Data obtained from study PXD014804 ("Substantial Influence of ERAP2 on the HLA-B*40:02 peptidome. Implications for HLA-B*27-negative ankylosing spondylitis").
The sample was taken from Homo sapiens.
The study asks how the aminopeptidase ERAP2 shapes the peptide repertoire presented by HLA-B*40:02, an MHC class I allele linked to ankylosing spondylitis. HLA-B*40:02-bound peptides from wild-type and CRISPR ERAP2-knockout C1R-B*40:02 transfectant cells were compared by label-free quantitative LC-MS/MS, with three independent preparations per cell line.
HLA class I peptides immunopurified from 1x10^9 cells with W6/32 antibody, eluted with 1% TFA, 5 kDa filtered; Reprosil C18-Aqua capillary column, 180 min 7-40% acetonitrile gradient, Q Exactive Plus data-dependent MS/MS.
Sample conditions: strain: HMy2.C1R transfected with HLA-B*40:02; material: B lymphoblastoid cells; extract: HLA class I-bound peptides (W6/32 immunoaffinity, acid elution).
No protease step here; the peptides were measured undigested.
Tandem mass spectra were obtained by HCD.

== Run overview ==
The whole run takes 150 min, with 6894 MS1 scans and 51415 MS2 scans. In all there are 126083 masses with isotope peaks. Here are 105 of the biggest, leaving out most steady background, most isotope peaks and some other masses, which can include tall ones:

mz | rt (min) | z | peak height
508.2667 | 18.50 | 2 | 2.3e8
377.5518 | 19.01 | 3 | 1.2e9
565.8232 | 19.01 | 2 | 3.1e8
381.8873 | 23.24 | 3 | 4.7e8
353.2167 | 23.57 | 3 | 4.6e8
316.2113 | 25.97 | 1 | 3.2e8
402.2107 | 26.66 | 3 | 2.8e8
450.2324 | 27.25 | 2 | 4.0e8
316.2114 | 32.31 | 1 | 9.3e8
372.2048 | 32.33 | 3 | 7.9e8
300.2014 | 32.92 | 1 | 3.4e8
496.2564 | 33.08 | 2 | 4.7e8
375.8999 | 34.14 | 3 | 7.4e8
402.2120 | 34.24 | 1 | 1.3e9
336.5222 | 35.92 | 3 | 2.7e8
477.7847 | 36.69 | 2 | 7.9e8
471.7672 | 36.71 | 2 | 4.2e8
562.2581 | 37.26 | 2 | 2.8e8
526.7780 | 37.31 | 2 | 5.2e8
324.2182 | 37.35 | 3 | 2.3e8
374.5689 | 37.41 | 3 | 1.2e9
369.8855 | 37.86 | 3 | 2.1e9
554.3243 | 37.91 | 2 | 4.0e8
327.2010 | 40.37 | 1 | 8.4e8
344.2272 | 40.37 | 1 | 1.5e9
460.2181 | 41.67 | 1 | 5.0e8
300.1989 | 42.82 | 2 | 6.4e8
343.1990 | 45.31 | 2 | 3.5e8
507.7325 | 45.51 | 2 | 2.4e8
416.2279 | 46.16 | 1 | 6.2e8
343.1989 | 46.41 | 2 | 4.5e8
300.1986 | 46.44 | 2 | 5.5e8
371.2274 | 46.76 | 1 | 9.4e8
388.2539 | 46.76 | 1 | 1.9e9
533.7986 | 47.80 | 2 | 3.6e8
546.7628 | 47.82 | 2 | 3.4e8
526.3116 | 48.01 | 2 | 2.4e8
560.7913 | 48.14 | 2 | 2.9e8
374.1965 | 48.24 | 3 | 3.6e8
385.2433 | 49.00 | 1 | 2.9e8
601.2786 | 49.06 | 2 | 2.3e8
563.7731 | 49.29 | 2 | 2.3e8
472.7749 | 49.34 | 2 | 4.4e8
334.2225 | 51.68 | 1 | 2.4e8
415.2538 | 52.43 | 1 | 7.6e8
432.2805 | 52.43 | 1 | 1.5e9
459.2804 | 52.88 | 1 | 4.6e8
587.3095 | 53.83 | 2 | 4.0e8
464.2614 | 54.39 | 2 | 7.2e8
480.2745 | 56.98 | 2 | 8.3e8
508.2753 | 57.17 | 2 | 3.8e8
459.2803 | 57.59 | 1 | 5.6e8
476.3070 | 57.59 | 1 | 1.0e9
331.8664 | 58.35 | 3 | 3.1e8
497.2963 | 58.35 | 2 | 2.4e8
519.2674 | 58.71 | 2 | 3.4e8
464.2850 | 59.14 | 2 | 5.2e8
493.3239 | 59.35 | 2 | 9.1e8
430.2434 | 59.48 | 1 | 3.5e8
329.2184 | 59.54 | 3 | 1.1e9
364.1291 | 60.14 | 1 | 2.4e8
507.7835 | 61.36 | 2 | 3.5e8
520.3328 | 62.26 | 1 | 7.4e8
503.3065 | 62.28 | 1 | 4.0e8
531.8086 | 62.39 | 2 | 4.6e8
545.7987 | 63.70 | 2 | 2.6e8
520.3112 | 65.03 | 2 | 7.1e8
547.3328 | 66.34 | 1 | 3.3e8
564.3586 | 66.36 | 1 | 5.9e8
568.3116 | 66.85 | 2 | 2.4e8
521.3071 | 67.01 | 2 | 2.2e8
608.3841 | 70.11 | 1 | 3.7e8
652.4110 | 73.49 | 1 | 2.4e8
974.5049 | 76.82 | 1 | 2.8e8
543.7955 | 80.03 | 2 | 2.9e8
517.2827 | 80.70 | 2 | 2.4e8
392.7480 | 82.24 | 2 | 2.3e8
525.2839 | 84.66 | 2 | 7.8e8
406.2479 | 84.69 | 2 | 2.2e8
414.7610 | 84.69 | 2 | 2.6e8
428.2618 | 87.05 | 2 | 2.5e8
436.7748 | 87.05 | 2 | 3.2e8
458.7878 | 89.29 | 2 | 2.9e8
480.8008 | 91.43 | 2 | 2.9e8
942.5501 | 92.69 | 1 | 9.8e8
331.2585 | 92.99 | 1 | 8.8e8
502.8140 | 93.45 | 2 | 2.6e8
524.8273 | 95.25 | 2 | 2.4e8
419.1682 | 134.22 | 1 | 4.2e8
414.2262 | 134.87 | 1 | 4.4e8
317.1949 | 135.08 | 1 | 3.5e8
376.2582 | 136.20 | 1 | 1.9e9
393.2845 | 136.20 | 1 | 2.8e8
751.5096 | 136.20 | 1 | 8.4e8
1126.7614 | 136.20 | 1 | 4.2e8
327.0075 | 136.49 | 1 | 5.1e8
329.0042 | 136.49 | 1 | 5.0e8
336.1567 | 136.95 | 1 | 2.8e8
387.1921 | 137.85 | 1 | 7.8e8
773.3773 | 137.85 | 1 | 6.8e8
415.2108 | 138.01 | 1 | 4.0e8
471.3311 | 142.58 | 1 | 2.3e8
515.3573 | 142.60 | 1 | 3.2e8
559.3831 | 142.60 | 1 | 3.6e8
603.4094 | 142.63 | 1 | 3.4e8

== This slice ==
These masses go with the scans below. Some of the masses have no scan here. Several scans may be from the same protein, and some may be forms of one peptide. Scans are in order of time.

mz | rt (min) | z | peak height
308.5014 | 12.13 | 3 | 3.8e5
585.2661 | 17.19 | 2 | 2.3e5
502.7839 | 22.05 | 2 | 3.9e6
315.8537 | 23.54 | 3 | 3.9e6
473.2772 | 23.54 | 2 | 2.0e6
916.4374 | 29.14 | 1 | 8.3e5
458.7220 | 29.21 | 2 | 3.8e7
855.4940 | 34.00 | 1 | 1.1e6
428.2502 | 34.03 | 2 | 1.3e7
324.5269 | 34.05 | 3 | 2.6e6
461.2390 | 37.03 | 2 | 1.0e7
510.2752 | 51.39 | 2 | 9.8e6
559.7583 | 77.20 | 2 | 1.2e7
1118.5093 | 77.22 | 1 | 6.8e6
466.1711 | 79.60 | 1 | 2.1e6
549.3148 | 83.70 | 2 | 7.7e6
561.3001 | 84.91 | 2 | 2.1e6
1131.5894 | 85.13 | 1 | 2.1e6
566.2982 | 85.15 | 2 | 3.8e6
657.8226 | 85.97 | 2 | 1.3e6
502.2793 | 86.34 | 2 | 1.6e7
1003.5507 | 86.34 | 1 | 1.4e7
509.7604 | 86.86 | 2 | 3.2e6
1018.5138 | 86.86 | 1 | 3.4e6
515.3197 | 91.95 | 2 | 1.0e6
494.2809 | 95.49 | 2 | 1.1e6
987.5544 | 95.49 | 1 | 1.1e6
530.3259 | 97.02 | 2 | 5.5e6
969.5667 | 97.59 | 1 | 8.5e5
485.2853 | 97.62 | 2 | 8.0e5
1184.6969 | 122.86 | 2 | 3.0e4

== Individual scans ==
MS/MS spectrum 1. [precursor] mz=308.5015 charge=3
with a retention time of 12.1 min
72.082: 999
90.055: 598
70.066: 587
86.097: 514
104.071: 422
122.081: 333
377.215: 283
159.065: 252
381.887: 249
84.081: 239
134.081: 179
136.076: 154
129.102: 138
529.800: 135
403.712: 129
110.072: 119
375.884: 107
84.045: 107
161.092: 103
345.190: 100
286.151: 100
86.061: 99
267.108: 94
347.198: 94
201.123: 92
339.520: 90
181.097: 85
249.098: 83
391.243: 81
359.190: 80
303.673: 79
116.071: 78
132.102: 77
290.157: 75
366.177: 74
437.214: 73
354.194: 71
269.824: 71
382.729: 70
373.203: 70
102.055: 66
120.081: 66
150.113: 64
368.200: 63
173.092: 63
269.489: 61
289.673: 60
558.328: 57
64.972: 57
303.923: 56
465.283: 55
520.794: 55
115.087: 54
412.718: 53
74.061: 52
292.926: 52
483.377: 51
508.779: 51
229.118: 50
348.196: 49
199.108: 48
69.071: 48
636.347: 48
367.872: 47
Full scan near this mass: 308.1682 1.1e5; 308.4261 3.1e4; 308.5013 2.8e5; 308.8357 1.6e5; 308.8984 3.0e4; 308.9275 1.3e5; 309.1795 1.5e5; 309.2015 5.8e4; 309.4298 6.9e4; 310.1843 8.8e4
Best hit: VEHAKPTAA (90%)
Source protein: Uncharacterized protein C15orf39 (C15orf39, Q6ZRI6)
Fragment annotation:
70.07,imm. P
72.08,imm. V
74.06,imm. T
84.05,imm. E-18
84.08,imm. K-17
90.06,y1
102.06,imm. E
110.07,imm. H
161.09,y2
201.12,a2
229.12,b2
348.20,y7^2
359.19,y4
366.18,b3
373.20,b7-18^2
403.71,y8-18^2
412.72,y8^2
437.21,b4
558.33,y6

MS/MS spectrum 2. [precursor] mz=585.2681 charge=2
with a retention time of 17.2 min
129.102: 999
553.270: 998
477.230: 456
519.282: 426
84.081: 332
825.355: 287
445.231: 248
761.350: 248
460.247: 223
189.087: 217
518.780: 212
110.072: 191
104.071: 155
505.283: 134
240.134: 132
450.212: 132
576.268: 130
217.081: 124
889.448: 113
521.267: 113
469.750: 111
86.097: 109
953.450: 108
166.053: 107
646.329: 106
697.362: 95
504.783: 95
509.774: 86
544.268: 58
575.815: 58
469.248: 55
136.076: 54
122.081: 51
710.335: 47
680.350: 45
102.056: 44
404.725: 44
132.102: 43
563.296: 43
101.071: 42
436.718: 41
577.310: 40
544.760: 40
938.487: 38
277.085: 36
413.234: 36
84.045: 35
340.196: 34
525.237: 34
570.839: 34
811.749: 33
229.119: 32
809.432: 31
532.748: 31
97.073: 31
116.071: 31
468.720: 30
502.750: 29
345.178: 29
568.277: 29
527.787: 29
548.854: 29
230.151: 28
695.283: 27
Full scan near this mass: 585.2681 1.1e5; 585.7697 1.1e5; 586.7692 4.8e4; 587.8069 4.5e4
Best hit: SEKMLGSRDM[Oxidation] (80%) or SEKM[Oxidation]LGSRDM (5%)
Too few site-determining ions to place the modification firmly.
Source protein: Fibrocystin (PKHD1, P08F94)
Fragment annotation (top candidate):
84.05,imm. E-18
84.08,imm. K-17
86.10,imm. L/I
102.06,imm. E
166.05,y1
189.09,a2
217.08,b2
345.18,b3
436.72,b8-17^2
445.23,b8^2
468.72,y8-17^2
477.23,y8^2
502.75,b9^2
532.75,y9-18^2
553.27,p-64^2
576.27,p-18^2
646.33,b6
825.36,y7
889.45,b8
953.45,y8

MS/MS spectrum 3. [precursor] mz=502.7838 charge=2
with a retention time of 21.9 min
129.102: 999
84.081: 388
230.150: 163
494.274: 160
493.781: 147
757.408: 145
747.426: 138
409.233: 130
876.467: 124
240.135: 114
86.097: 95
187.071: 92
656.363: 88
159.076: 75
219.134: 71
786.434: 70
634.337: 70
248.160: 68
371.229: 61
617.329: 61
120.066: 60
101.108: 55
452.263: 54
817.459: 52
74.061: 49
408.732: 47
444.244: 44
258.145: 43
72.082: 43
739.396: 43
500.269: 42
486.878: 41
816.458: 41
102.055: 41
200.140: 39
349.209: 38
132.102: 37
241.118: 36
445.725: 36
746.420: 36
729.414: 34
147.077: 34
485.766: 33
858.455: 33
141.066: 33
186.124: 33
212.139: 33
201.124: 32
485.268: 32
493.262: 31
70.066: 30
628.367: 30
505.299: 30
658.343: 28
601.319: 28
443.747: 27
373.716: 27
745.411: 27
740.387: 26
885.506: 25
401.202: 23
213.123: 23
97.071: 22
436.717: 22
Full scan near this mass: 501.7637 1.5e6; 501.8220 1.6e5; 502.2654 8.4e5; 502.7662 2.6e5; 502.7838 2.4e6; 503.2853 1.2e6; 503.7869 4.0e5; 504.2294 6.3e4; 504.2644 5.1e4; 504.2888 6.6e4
Best hit: KEIEGVTKT (99%)
Source protein: Exocyst complex component 4 (EXOC4, Q96A65)
Fragment annotation:
72.08,imm. V
74.06,imm. T
84.08,imm. K-17
86.10,imm. L/I
101.11,a1
102.06,y1-18
120.07,y1
230.15,a2
240.14,b2-18
241.12,b2-17
248.16,y2
258.15,b2
349.21,y3
371.23,b3
493.78,p-18^2
494.27,p-17^2
500.27,b4
505.30,y5
628.37,a6
634.34,y6
656.36,b6
729.41,y7-18
739.40,b7-18
740.39,b7-17
747.43,y7
757.41,b7
858.46,y8-18
876.47,y8
885.51,b8

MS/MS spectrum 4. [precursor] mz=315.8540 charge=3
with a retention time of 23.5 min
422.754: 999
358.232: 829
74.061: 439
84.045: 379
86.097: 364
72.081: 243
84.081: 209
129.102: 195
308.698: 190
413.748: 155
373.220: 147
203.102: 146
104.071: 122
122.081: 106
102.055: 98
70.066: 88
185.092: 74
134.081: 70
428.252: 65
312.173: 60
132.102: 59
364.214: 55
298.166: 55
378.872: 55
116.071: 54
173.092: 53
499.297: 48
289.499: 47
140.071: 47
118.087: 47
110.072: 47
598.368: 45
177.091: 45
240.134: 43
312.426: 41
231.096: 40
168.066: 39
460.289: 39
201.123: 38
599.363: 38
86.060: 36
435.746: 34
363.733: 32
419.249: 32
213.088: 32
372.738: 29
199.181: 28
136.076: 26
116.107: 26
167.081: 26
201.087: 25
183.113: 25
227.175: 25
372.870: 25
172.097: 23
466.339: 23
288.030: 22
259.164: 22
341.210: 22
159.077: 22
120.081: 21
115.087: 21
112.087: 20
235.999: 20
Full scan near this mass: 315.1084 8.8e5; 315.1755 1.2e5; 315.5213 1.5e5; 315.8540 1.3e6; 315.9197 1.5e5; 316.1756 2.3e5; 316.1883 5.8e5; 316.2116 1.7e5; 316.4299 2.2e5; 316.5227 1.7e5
Best hit: TEVRSRVV (99%)
Source protein: Tyrosine-protein phosphatase non-receptor type 1 (PTPN1, P18031)
Fragment annotation:
72.08,imm. V
74.06,a1
84.05,imm. E-18
102.06,imm. E
112.09,imm. R-17
118.09,y1
203.10,a2
213.09,b2-18
231.10,b2
308.70,y5^2
358.23,y6^2
413.75,y7-18^2
422.75,y7^2
460.29,y4
599.36,y5-17

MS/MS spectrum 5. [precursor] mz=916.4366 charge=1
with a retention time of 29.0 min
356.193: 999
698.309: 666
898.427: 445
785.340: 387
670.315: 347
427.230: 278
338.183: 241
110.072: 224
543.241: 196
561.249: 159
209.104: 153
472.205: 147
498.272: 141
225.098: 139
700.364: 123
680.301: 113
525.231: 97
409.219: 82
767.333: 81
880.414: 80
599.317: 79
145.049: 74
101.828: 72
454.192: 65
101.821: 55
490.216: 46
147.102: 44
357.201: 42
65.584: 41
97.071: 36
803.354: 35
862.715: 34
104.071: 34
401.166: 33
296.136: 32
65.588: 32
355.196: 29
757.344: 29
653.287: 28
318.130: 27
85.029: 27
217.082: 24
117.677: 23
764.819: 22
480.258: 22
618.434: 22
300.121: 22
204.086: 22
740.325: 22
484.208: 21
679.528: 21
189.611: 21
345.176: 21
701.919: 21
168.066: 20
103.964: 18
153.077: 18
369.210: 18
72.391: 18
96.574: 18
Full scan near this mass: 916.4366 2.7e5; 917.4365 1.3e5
Best hit: SETTAAHSL (99%)
Source protein: Serine/threonine-protein kinase Nek6 (NEK6, Q9HC98)
Fragment annotation:
110.07,imm. H
209.10,int AH
217.08,b2
225.10,int HS
296.14,int AHS
318.13,b3
338.18,y3-18
345.18,int TTAA
356.19,y3
401.17,b4-18
409.22,y4-18
427.23,y4
472.21,b5-18
480.26,y5-18
490.22,b5
498.27,y5
543.24,b6-18
561.25,b6
599.32,y6
670.32,a7
680.30,b7-18
698.31,b7
700.36,y7
757.34,a8
767.33,b8-18
785.34,b8
898.43,p-18

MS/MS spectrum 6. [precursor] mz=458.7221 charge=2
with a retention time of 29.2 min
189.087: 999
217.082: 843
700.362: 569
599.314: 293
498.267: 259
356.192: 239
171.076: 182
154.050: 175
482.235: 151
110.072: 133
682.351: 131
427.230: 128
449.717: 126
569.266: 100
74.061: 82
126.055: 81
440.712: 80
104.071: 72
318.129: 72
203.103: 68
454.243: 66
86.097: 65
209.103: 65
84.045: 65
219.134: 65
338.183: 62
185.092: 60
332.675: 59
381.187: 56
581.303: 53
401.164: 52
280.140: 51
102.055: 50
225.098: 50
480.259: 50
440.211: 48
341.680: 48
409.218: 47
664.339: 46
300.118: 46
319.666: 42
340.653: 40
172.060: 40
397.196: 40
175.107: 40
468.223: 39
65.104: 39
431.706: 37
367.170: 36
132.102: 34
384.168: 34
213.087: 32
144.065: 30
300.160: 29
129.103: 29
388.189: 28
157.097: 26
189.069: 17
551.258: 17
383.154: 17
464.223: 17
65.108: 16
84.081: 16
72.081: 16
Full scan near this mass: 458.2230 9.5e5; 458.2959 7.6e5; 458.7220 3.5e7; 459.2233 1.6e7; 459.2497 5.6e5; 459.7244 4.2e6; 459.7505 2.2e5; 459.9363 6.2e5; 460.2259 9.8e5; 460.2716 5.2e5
Same neutral mass as scan 5, at another charge and at about the same time. Recurring here: scan 5's b2, b3, y3, y4, y5, y6 and y7.
Best hit: SETTAAHSL (99%)
Source protein: Serine/threonine-protein kinase Nek6 (NEK6, Q9HC98)
Fragment annotation:
74.06,imm. T
84.05,imm. E-18
86.10,imm. L/I
102.06,imm. E
110.07,imm. H
132.10,y1
175.11,int TT-28
185.09,int TT-18
189.09,a2
203.10,int TT
209.10,int AH
217.08,b2
219.13,y2
225.10,int HS
280.14,int AAH
300.12,b3-18
300.16,y6^2
318.13,b3
338.18,y3-18
340.65,b7-18^2
341.68,y7-18^2
356.19,y3
367.17,int AAHS
381.19,int TAAH
384.17,b8-18^2
401.16,b4-18
409.22,y4-18
427.23,y4
449.72,p-18^2
480.26,y5-18
498.27,y5
581.30,y6-18
599.31,y6
682.35,y7-18
700.36,y7

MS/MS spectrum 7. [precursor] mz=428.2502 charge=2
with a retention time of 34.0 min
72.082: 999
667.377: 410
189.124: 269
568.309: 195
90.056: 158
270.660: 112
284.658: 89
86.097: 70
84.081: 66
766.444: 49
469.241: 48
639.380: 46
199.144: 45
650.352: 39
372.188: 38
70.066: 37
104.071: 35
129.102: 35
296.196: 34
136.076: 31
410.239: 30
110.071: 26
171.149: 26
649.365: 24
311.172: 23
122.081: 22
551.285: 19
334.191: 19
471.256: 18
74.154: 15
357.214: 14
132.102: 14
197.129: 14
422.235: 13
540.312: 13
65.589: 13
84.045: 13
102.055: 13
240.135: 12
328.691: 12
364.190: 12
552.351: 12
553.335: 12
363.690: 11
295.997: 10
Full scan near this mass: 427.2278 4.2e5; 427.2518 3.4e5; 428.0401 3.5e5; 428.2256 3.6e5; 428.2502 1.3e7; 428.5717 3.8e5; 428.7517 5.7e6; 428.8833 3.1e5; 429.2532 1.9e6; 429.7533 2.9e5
Best hit: KENPVVVA (99%)
Source protein: AN1-type zinc finger protein 5 (ZFAND5, O76080)
Fragment annotation:
70.07,imm. P
72.08,imm. V
84.05,imm. E-18
84.08,imm. K-17
90.06,y1
102.06,imm. E
171.15,int VV-28
189.12,y2
197.13,int PV
199.14,int VV
240.14,b2-18
284.66,b5^2
296.20,int PVV
311.17,int NPV
334.19,b6^2
372.19,b3
410.24,int NPVV
469.24,b4
540.31,a5
551.29,b5-17
568.31,b5
639.38,a6
649.37,b6-18
650.35,b6-17
667.38,b6
766.44,b7

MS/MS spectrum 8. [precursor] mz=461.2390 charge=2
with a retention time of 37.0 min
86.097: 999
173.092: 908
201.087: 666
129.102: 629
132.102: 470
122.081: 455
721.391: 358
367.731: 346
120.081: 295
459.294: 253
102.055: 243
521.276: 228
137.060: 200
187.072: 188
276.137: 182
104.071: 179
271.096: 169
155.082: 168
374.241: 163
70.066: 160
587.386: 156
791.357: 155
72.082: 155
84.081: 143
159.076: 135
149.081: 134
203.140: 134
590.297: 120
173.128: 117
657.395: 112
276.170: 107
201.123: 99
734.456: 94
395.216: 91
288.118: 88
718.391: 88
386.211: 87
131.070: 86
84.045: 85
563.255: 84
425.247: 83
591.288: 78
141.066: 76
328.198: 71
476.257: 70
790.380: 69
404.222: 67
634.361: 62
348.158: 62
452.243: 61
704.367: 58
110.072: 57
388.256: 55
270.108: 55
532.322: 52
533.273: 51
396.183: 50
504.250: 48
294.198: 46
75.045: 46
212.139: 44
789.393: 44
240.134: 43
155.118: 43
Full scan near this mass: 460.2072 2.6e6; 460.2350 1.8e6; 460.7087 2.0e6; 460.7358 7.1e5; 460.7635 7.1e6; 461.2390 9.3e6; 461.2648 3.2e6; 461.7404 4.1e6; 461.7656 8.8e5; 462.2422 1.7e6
Best hit: AESIM[Oxidation]KNL (99%)
Source protein: L-lactate dehydrogenase A chain (LDHA, P00338)
Fragment annotation:
84.05,imm. E-18
84.08,imm. K-17
86.10,imm. L/I
102.06,imm. E
132.10,y1
173.09,a2
201.09,b2
270.11,b3-18
288.12,b3
348.16,int SIM[Oxidation]
374.24,y3
476.26,int SIM[Oxidation]K
504.25,y4-17
521.28,y4
634.36,y5
657.40,y6-64
704.37,y6-17
721.39,y6
790.38,b7
Apparently also in the isolation window: ADFKAGKAL (2+), giving b2 187.07, y2 203.14, y4 388.26, y5 459.29, b5 533.27, y6 587.39, b6 590.30, b7 718.39, y7 734.46

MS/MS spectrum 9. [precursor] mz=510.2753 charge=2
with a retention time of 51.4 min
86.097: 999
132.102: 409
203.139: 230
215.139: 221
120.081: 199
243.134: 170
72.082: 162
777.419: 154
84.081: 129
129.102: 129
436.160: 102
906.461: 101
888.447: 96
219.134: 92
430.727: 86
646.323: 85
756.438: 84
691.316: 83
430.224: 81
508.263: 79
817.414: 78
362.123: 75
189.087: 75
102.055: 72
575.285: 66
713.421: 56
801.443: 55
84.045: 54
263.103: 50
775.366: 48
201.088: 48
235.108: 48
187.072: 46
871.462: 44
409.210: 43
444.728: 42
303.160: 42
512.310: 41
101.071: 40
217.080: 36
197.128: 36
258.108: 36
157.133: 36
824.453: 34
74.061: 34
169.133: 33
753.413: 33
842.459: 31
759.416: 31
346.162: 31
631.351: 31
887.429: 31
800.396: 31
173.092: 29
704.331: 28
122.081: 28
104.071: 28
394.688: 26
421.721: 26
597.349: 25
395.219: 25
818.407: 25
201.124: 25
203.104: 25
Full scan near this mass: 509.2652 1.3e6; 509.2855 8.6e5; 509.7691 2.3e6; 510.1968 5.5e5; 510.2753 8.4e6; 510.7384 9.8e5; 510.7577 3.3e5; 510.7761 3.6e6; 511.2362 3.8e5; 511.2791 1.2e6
Best hit: IEKM[Oxidation]LGEAL (99%)
Source protein: Hypoxia-inducible factor 1-alpha inhibitor (HIF1AN, Q9NWT6)
Fragment annotation:
84.05,imm. E-18
84.08,imm. K-17
86.10,imm. L/I
102.06,imm. E
132.10,y1
173.09,int EA-28
187.07,int GE
201.09,int EA
203.14,y2
215.14,a2
243.13,b2
258.11,int GEA
409.21,b7^2
444.73,b8^2
631.35,b5
713.42,y7-64
753.41,b7-64
777.42,y7
817.41,b7
824.45,b8-64
842.46,y8-64
888.45,b8
906.46,y8

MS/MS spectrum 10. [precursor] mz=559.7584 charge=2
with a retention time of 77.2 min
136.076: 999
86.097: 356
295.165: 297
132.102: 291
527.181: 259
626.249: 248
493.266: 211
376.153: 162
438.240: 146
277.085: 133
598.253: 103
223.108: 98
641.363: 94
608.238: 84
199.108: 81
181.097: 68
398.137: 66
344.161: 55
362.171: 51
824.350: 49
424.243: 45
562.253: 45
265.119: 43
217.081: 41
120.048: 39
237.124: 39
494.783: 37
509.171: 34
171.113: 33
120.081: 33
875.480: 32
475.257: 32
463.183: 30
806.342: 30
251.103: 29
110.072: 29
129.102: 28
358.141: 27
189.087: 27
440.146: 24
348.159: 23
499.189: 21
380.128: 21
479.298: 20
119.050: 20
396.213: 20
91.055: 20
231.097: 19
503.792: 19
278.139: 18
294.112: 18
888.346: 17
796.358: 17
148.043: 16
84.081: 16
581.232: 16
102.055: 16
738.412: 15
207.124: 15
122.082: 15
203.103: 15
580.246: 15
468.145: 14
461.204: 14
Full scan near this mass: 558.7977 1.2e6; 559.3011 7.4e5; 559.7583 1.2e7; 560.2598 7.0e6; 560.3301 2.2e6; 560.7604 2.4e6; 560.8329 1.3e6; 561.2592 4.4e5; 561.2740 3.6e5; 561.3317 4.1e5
Best hit: SYM[Oxidation]EVPTYL (99%)
Source protein: Lysosomal-associated transmembrane protein 5 (LAPTM5, Q13571)
Fragment annotation:
86.10,imm. L/I
102.06,imm. E
132.10,y1
136.08,imm. Y
171.11,int PT-28
181.10,int PT-18
199.11,int PT
223.11,a2
237.12,int TY-28
251.10,b2
265.12,int TY
277.09,int M[Oxidation]E
295.17,y2
344.16,int PTY-18
358.14,int M[Oxidation]EV-18
362.17,int PTY
376.15,int M[Oxidation]EV
380.13,b3-18
396.21,y3
398.14,b3
440.15,int YM[Oxidation]E
463.18,b4-64
475.26,y4-18
493.27,y4
499.19,a4
509.17,b4-18
527.18,b4
562.25,b5-64
598.25,a5
608.24,b5-18
626.25,b5
796.36,a7
806.34,b7-18
824.35,b7

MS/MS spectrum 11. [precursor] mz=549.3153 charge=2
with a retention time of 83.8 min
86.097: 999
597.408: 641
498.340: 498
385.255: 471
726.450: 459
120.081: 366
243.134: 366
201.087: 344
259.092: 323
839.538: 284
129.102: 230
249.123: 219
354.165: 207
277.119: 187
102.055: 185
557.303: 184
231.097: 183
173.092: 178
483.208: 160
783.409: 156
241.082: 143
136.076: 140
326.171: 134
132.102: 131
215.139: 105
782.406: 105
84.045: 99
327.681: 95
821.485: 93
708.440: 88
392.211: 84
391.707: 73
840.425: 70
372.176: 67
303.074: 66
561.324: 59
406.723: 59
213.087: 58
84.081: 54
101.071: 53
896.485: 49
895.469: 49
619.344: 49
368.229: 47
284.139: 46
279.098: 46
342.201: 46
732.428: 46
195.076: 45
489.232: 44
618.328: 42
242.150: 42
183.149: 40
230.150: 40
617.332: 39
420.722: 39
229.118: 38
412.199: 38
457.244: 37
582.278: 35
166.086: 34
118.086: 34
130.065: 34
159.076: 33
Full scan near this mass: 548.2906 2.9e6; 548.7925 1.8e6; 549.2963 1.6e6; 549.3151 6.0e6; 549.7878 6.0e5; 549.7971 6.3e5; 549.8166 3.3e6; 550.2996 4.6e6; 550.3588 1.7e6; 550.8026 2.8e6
Best hit: EELEVLPRL (99%)
Source protein: E3 ubiquitin-protein ligase TRIM11 (TRIM11, Q96F44)
Fragment annotation:
84.05,imm. E-18
86.10,imm. L/I
102.06,a1
132.10,y1
215.14,int EL-28
229.12,int EV
231.10,a2
241.08,b2-18
243.13,int EL
259.09,b2
342.20,int LEV
354.17,b3-18
368.23,y3-17
372.18,b3
385.26,y3
483.21,b4-18
498.34,y4
582.28,b5-18
597.41,y5
708.44,y6-18
726.45,y6
839.54,y7

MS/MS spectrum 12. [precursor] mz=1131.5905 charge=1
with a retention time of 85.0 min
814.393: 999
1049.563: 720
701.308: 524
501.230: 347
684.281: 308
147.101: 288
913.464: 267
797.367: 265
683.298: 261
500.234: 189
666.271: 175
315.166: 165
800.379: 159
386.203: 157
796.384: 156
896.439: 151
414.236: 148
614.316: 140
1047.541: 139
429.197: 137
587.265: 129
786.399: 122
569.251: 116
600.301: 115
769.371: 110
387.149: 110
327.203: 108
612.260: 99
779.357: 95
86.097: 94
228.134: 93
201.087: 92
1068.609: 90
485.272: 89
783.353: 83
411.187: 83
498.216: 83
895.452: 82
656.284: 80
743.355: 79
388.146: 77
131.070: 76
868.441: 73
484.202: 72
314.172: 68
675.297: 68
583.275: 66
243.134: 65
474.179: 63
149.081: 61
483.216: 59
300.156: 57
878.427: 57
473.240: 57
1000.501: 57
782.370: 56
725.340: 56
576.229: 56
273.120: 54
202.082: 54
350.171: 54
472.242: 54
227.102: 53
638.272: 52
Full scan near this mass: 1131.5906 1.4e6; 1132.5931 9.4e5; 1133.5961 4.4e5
Best hit: AEIDASNIVSL (99%)
Source protein: Protein NPAT (NPAT, Q14207)
Fragment annotation:
86.10,imm. L/I
201.09,b2
202.08,int SN
228.13,int NI
243.13,int EI
273.12,int ASN
300.16,int IDA
314.17,b3
315.17,int SNI
327.20,int NIV
386.20,int ASNI
388.15,int DASN
414.24,int SNIV
429.20,b4
472.24,a5
500.23,b5
569.25,b6-18
587.27,b6
683.30,b7-18
684.28,b7-17
701.31,b7
786.40,a8
796.38,b8-18
797.37,b8-17
814.39,b8
895.45,b9-18
896.44,b9-17
913.46,b9
1000.50,b10

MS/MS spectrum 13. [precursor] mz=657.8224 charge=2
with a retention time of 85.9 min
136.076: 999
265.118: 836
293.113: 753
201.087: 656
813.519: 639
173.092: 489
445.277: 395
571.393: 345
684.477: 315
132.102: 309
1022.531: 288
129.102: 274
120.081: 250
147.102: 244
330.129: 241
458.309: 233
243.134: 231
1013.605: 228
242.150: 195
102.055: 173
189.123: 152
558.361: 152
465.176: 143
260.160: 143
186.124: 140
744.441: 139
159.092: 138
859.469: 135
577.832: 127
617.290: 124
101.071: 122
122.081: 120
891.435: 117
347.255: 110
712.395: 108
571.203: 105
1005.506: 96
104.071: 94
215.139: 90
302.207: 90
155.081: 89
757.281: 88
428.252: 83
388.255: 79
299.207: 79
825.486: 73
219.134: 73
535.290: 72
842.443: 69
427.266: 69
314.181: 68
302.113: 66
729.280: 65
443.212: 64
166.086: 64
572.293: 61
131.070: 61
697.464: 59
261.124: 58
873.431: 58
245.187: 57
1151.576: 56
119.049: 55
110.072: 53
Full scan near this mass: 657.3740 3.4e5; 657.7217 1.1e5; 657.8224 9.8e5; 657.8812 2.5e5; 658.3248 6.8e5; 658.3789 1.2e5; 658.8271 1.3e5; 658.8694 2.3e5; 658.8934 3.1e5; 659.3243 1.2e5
Best hit: YEYDWIGKQL (99%)
Source protein: Casein kinase I isoform gamma-3 (CSNK1G3, Q9Y6M4)
Fragment annotation:
101.07,imm. Q
102.06,imm. E
132.10,y1
136.08,imm. Y
159.09,imm. W
186.12,int GK
242.15,y2-18
243.13,y2-17
260.16,y2
265.12,a2
293.11,b2
299.21,int IGK
302.11,int DW
314.18,int GKQ
388.26,y3
427.27,y4-18
428.25,y4-17
445.28,y4
465.18,int YDW
558.36,y5
571.20,b4
744.44,y6
757.28,b5
842.44,y7-17
859.47,y7
1005.51,y8-17
1022.53,y8
1151.58,y9

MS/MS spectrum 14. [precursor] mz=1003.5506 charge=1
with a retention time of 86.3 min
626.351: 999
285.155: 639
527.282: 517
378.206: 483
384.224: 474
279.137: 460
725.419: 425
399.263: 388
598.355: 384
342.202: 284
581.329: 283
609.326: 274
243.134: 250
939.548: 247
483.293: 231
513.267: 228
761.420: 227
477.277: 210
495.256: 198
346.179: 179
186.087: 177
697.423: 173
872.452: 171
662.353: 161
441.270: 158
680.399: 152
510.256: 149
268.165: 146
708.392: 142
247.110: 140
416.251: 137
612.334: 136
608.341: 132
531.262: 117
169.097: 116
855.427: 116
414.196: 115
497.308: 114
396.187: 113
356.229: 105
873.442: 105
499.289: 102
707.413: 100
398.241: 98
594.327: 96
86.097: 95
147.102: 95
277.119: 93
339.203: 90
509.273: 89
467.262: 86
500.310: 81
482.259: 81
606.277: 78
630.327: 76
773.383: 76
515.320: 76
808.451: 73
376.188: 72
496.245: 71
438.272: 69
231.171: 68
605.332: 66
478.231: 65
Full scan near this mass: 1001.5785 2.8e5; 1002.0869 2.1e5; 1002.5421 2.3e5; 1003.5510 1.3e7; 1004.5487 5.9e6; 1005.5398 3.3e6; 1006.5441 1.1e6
Best hit: LEVGQVVM[Oxidation]L (99%)
Source protein: E3 ubiquitin-protein ligase UHRF1 (UHRF1, Q96T88)
Fragment annotation:
86.10,imm. L/I
186.09,int GQ
243.13,b2
247.11,int VM[Oxidation]
279.14,y2
285.16,int VGQ
342.20,b3
346.18,int VVM[Oxidation]
378.21,y3
384.22,int VGQV
414.20,int EVGQ
477.28,y4
499.29,a5
509.27,b5-18
510.26,b5-17
527.28,b5
598.36,a6
605.33,y5
608.34,b6-18
609.33,b6-17
626.35,b6
662.35,y6
697.42,a7
707.41,b7-18
708.39,b7-17
725.42,b7
761.42,y7
808.45,b8-64
855.43,b8-17
872.45,b8
873.44,y8-17
939.55,p-64
Apparently also in the isolation window: FEVETPAVL (1+), giving y2 231.17, b2 277.12, b3 376.19, y4 399.26, y5 500.31, b5 606.28

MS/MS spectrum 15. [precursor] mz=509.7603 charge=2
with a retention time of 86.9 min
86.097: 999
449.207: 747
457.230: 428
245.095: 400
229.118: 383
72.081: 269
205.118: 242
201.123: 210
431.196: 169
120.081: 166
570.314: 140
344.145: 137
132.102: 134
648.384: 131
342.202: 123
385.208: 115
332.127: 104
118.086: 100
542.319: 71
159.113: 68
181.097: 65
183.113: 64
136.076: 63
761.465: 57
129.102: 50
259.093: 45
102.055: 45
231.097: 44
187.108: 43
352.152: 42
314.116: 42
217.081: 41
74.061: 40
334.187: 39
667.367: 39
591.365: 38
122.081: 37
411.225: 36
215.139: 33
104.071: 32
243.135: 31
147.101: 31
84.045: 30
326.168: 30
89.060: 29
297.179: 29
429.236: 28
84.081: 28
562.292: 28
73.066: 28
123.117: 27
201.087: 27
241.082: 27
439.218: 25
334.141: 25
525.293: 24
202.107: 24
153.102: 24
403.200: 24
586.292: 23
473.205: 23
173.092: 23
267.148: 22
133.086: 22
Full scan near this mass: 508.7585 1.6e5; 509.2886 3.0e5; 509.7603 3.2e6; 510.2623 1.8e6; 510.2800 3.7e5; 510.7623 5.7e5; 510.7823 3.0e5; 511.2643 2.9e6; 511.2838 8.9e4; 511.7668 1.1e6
Best hit: LDIDIPM[Oxidation]SV (85%) or LDLDIPM[Oxidation]SV (15%)
I/L variants: identical fragment masses.
Source protein: Alpha-globin transcription factor CP2 (TFCP2, Q12800) (or a close relative)
Fragment annotation (top candidate):
72.08,imm. V
86.10,imm. L/I
118.09,y1
187.11,y2-18
201.12,a2
205.12,y2
229.12,b2
245.10,int PM[Oxidation]
314.12,int PM[Oxidation]S-18
326.17,int DIP
332.13,int PM[Oxidation]S
334.14,y3-18
342.20,b3
344.15,int DID
352.15,y3
385.21,y4-64
429.24,a4
431.20,y4-18
439.22,b4-18
449.21,y4
457.23,b4
473.21,int DIPM[Oxidation]
542.32,a5
562.29,y5
570.31,b5
667.37,b6

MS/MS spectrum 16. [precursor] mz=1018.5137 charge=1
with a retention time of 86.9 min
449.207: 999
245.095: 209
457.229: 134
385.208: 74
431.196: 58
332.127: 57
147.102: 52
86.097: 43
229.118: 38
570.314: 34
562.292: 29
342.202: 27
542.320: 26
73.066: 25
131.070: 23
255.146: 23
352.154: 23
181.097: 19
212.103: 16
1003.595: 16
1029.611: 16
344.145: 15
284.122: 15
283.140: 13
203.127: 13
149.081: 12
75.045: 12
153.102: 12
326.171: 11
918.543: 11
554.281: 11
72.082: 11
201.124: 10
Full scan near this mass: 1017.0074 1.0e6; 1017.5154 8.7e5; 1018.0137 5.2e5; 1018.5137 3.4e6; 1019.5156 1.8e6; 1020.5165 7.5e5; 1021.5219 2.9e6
Same neutral mass as scan 15, in a different charge state and at about the same time. The peaks in common include that scan's b2, b3, b4, b5, y3, y4 and y5.
Best hit: LDIDIPM[Oxidation]SV (85%) or LDLDIPM[Oxidation]SV (15%)
I/L variants: identical fragment masses.
Source protein: Alpha-globin transcription factor CP2 (TFCP2, Q12800) (or a close relative)
Fragment annotation (top candidate):
72.08,imm. V
86.10,imm. L/I
201.12,a2
229.12,b2
245.10,int PM[Oxidation]
326.17,int DIP
332.13,int PM[Oxidation]S
342.20,b3
344.15,int DID
352.15,y3
385.21,y4-64
431.20,y4-18
449.21,y4
457.23,b4
542.32,a5
562.29,y5
570.31,b5

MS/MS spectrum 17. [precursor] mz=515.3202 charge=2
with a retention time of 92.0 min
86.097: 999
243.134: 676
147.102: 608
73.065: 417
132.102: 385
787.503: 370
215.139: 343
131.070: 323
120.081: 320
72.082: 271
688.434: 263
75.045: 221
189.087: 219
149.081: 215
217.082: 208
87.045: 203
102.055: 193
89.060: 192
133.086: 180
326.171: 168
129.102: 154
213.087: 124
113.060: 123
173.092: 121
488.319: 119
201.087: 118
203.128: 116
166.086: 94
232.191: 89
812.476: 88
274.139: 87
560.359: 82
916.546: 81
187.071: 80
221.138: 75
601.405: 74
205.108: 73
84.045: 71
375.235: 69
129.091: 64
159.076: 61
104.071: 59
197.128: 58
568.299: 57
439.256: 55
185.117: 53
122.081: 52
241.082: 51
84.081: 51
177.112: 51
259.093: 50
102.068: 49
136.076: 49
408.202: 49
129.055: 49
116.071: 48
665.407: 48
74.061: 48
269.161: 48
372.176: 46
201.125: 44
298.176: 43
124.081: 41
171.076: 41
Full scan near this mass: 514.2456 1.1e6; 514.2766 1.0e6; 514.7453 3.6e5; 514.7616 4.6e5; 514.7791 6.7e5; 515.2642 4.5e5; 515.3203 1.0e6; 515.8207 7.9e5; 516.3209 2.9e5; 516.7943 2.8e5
Best hit: IEVSILSRL (99%)
Source protein: Homeodomain-interacting protein kinase 1 (HIPK1, Q86Z02)
Fragment annotation:
72.08,imm. V
84.05,imm. E-18
86.10,imm. L/I
102.06,imm. E
132.10,y1
215.14,a2
243.13,b2
375.24,y3
488.32,y4
601.41,y5
688.43,y6
787.50,y7
916.55,y8

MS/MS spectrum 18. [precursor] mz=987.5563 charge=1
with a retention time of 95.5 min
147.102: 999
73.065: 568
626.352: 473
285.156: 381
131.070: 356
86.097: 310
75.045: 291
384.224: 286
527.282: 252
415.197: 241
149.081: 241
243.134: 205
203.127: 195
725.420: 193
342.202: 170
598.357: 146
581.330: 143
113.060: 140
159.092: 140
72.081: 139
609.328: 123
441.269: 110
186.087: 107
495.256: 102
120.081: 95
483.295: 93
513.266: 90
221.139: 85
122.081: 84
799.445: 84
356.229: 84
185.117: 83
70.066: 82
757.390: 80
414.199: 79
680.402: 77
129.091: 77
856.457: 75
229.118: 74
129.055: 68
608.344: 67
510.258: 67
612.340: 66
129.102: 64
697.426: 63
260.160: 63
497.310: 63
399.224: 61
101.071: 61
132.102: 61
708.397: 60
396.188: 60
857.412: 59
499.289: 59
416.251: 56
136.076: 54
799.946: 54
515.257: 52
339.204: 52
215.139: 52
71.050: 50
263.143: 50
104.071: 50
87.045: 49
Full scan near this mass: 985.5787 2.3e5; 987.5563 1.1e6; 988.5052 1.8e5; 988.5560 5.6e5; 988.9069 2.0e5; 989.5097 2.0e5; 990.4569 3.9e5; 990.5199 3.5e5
Relative to scan 14, the neutral mass is about 15.99 Da lighter. Recurring here: scan 14's b2, b3, b5, b6 and b7. Shifted by that mass: that scan's b8 to 856.46, y2 to 263.14.
Best hit: LEVGQVVML (99%)
Source protein: E3 ubiquitin-protein ligase UHRF1 (UHRF1, Q96T88)
Fragment annotation:
72.08,imm. V
86.10,imm. L/I
101.07,imm. Q
132.10,y1
215.14,a2
243.13,b2
263.14,y2
285.16,int VGQ
342.20,b3
384.22,int VGQV
399.22,b4
414.20,int EVGQ
499.29,a5
510.26,b5-17
527.28,b5
598.36,a6
608.34,b6-18
609.33,b6-17
626.35,b6
697.43,a7
708.40,b7-17
725.42,b7
856.46,b8

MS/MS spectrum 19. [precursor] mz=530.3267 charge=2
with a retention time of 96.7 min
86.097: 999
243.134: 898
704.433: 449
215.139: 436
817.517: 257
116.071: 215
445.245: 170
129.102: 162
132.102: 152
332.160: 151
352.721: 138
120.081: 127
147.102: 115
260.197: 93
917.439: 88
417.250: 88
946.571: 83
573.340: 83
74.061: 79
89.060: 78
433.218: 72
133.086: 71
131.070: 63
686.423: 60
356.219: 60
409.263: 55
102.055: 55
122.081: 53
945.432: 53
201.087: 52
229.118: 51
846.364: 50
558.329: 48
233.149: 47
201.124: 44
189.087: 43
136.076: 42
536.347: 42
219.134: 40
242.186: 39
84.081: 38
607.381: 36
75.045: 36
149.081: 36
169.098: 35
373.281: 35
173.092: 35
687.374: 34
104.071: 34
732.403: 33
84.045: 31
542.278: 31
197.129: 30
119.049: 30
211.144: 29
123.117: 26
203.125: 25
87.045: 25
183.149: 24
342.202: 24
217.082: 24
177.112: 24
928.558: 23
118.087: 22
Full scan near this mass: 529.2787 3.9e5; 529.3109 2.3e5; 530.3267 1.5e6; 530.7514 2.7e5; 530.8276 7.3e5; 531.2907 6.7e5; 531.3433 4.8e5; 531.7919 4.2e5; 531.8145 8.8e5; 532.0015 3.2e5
Best hit: IELPAYLKL (99%)
Source protein: Lysosomal-associated transmembrane protein 5 (LAPTM5, Q13571)
Fragment annotation:
84.05,imm. E-18
84.08,imm. K-17
86.10,imm. L/I
102.06,imm. E
132.10,y1
136.08,imm. Y
169.10,int PA
183.15,int LP-28
211.14,int LP
215.14,a2
242.19,y2-18
243.13,b2
260.20,y2
332.16,int PAY
352.72,y6^2
356.22,b3
373.28,y3
409.26,y7^2
445.25,int LPAY
536.35,y4
573.34,int PAYLK
607.38,y5
687.37,b6
704.43,y6
817.52,y7
928.56,b8

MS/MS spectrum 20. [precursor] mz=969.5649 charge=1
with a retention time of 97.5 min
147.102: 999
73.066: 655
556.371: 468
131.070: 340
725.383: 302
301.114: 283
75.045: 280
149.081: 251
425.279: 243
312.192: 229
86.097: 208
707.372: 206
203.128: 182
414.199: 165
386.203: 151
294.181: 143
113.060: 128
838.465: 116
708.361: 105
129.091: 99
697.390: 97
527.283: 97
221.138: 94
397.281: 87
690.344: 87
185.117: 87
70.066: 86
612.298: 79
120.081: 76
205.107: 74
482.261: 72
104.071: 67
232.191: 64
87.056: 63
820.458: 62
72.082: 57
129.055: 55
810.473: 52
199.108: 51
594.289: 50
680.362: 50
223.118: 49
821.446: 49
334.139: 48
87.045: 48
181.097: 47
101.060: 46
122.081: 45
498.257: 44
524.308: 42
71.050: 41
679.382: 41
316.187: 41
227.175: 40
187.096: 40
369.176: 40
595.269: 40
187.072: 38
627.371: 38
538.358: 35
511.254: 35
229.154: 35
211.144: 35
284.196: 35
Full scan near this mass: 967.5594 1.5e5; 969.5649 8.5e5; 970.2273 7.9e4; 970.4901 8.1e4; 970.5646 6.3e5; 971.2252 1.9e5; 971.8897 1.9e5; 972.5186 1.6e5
Best hit: GENLPTIIL (99%)
Source protein: Protein NPAT (NPAT, Q14207)
Fragment annotation:
70.07,imm. P
86.10,imm. L/I
87.06,imm. N
187.07,b2
227.18,y2-18
294.18,int LPT-18
301.11,b3
312.19,int LPT
386.20,a4
414.20,b4
425.28,int LPTI
511.25,b5
538.36,y5-18
556.37,y5
594.29,b6-18
595.27,b6-17
612.30,b6
697.39,a7
707.37,b7-18
708.36,b7-17
725.38,b7
810.47,a8
820.46,b8-18
821.45,b8-17
838.47,b8

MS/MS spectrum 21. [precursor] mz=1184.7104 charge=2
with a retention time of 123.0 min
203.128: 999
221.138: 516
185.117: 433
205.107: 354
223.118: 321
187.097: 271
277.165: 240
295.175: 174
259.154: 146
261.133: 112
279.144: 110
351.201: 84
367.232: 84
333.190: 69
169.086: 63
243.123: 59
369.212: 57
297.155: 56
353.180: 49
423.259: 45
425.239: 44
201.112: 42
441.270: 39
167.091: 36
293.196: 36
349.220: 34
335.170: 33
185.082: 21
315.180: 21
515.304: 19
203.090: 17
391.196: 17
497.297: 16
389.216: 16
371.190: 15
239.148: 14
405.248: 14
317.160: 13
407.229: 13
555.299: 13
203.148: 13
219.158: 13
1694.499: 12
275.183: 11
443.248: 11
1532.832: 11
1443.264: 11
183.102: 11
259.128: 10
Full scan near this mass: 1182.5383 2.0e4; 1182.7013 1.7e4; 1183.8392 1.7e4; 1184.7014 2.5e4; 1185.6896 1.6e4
Best hit: unidentified

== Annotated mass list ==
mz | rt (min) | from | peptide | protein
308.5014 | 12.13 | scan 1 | VEHAKPTAA | C15orf39
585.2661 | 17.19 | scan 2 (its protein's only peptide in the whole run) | SEKMLGSRDM[Oxidation] (site uncertain) | PKHD1 (rests on one peptide)
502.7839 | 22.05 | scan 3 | KEIEGVTKT | EXOC4
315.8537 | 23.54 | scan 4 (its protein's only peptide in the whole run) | TEVRSRVV | PTPN1 (rests on one peptide)
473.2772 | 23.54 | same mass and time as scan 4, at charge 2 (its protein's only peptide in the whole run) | TEVRSRVV | PTPN1 (rests on one peptide)
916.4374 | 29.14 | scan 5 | SETTAAHSL | NEK6
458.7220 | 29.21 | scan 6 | SETTAAHSL | NEK6
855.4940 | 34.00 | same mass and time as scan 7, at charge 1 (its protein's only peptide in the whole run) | KENPVVVA | ZFAND5 (rests on one peptide)
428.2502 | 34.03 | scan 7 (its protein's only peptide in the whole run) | KENPVVVA | ZFAND5 (rests on one peptide)
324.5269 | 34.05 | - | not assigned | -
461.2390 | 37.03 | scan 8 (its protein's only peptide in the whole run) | AESIM[Oxidation]KNL | LDHA (rests on one peptide)
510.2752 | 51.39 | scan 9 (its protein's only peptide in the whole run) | IEKM[Oxidation]LGEAL | HIF1AN (rests on one peptide)
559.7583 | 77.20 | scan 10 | SYM[Oxidation]EVPTYL | LAPTM5
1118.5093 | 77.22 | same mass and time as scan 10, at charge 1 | SYM[Oxidation]EVPTYL | LAPTM5
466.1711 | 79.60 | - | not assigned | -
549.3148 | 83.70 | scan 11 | EELEVLPRL | TRIM11
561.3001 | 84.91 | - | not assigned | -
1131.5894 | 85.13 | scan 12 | AEIDASNIVSL | NPAT
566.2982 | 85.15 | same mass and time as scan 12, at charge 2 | AEIDASNIVSL | NPAT
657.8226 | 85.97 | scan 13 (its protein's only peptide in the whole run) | YEYDWIGKQL | CSNK1G3 (rests on one peptide)
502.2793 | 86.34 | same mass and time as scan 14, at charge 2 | LEVGQVVM[Oxidation]L | UHRF1
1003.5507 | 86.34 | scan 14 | LEVGQVVM[Oxidation]L | UHRF1
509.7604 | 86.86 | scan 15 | LDIDIPM[Oxidation]SV | TFCP2 (or a close relative)
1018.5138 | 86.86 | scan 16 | LDIDIPM[Oxidation]SV | TFCP2 (or a close relative)
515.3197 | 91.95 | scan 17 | IEVSILSRL | HIPK1
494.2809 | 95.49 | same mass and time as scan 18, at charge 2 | LEVGQVVML | UHRF1
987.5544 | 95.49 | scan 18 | LEVGQVVML | UHRF1
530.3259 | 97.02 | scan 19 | IELPAYLKL | LAPTM5
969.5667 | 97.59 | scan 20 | GENLPTIIL | NPAT
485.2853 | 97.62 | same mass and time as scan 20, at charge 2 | GENLPTIIL | NPAT
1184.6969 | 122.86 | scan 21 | not assigned | -

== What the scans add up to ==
- Scans 10 and 19: 2 peptides of Lysosomal-associated transmembrane protein 5 (LAPTM5, Q13571). These scans cover residues 115-123 and 154-162 of its 262 residues.
- Scans 12 and 20: 2 peptides of Protein NPAT (NPAT, Q14207). These scans cover residues 730-740 and 765-773 of its 1427 residues.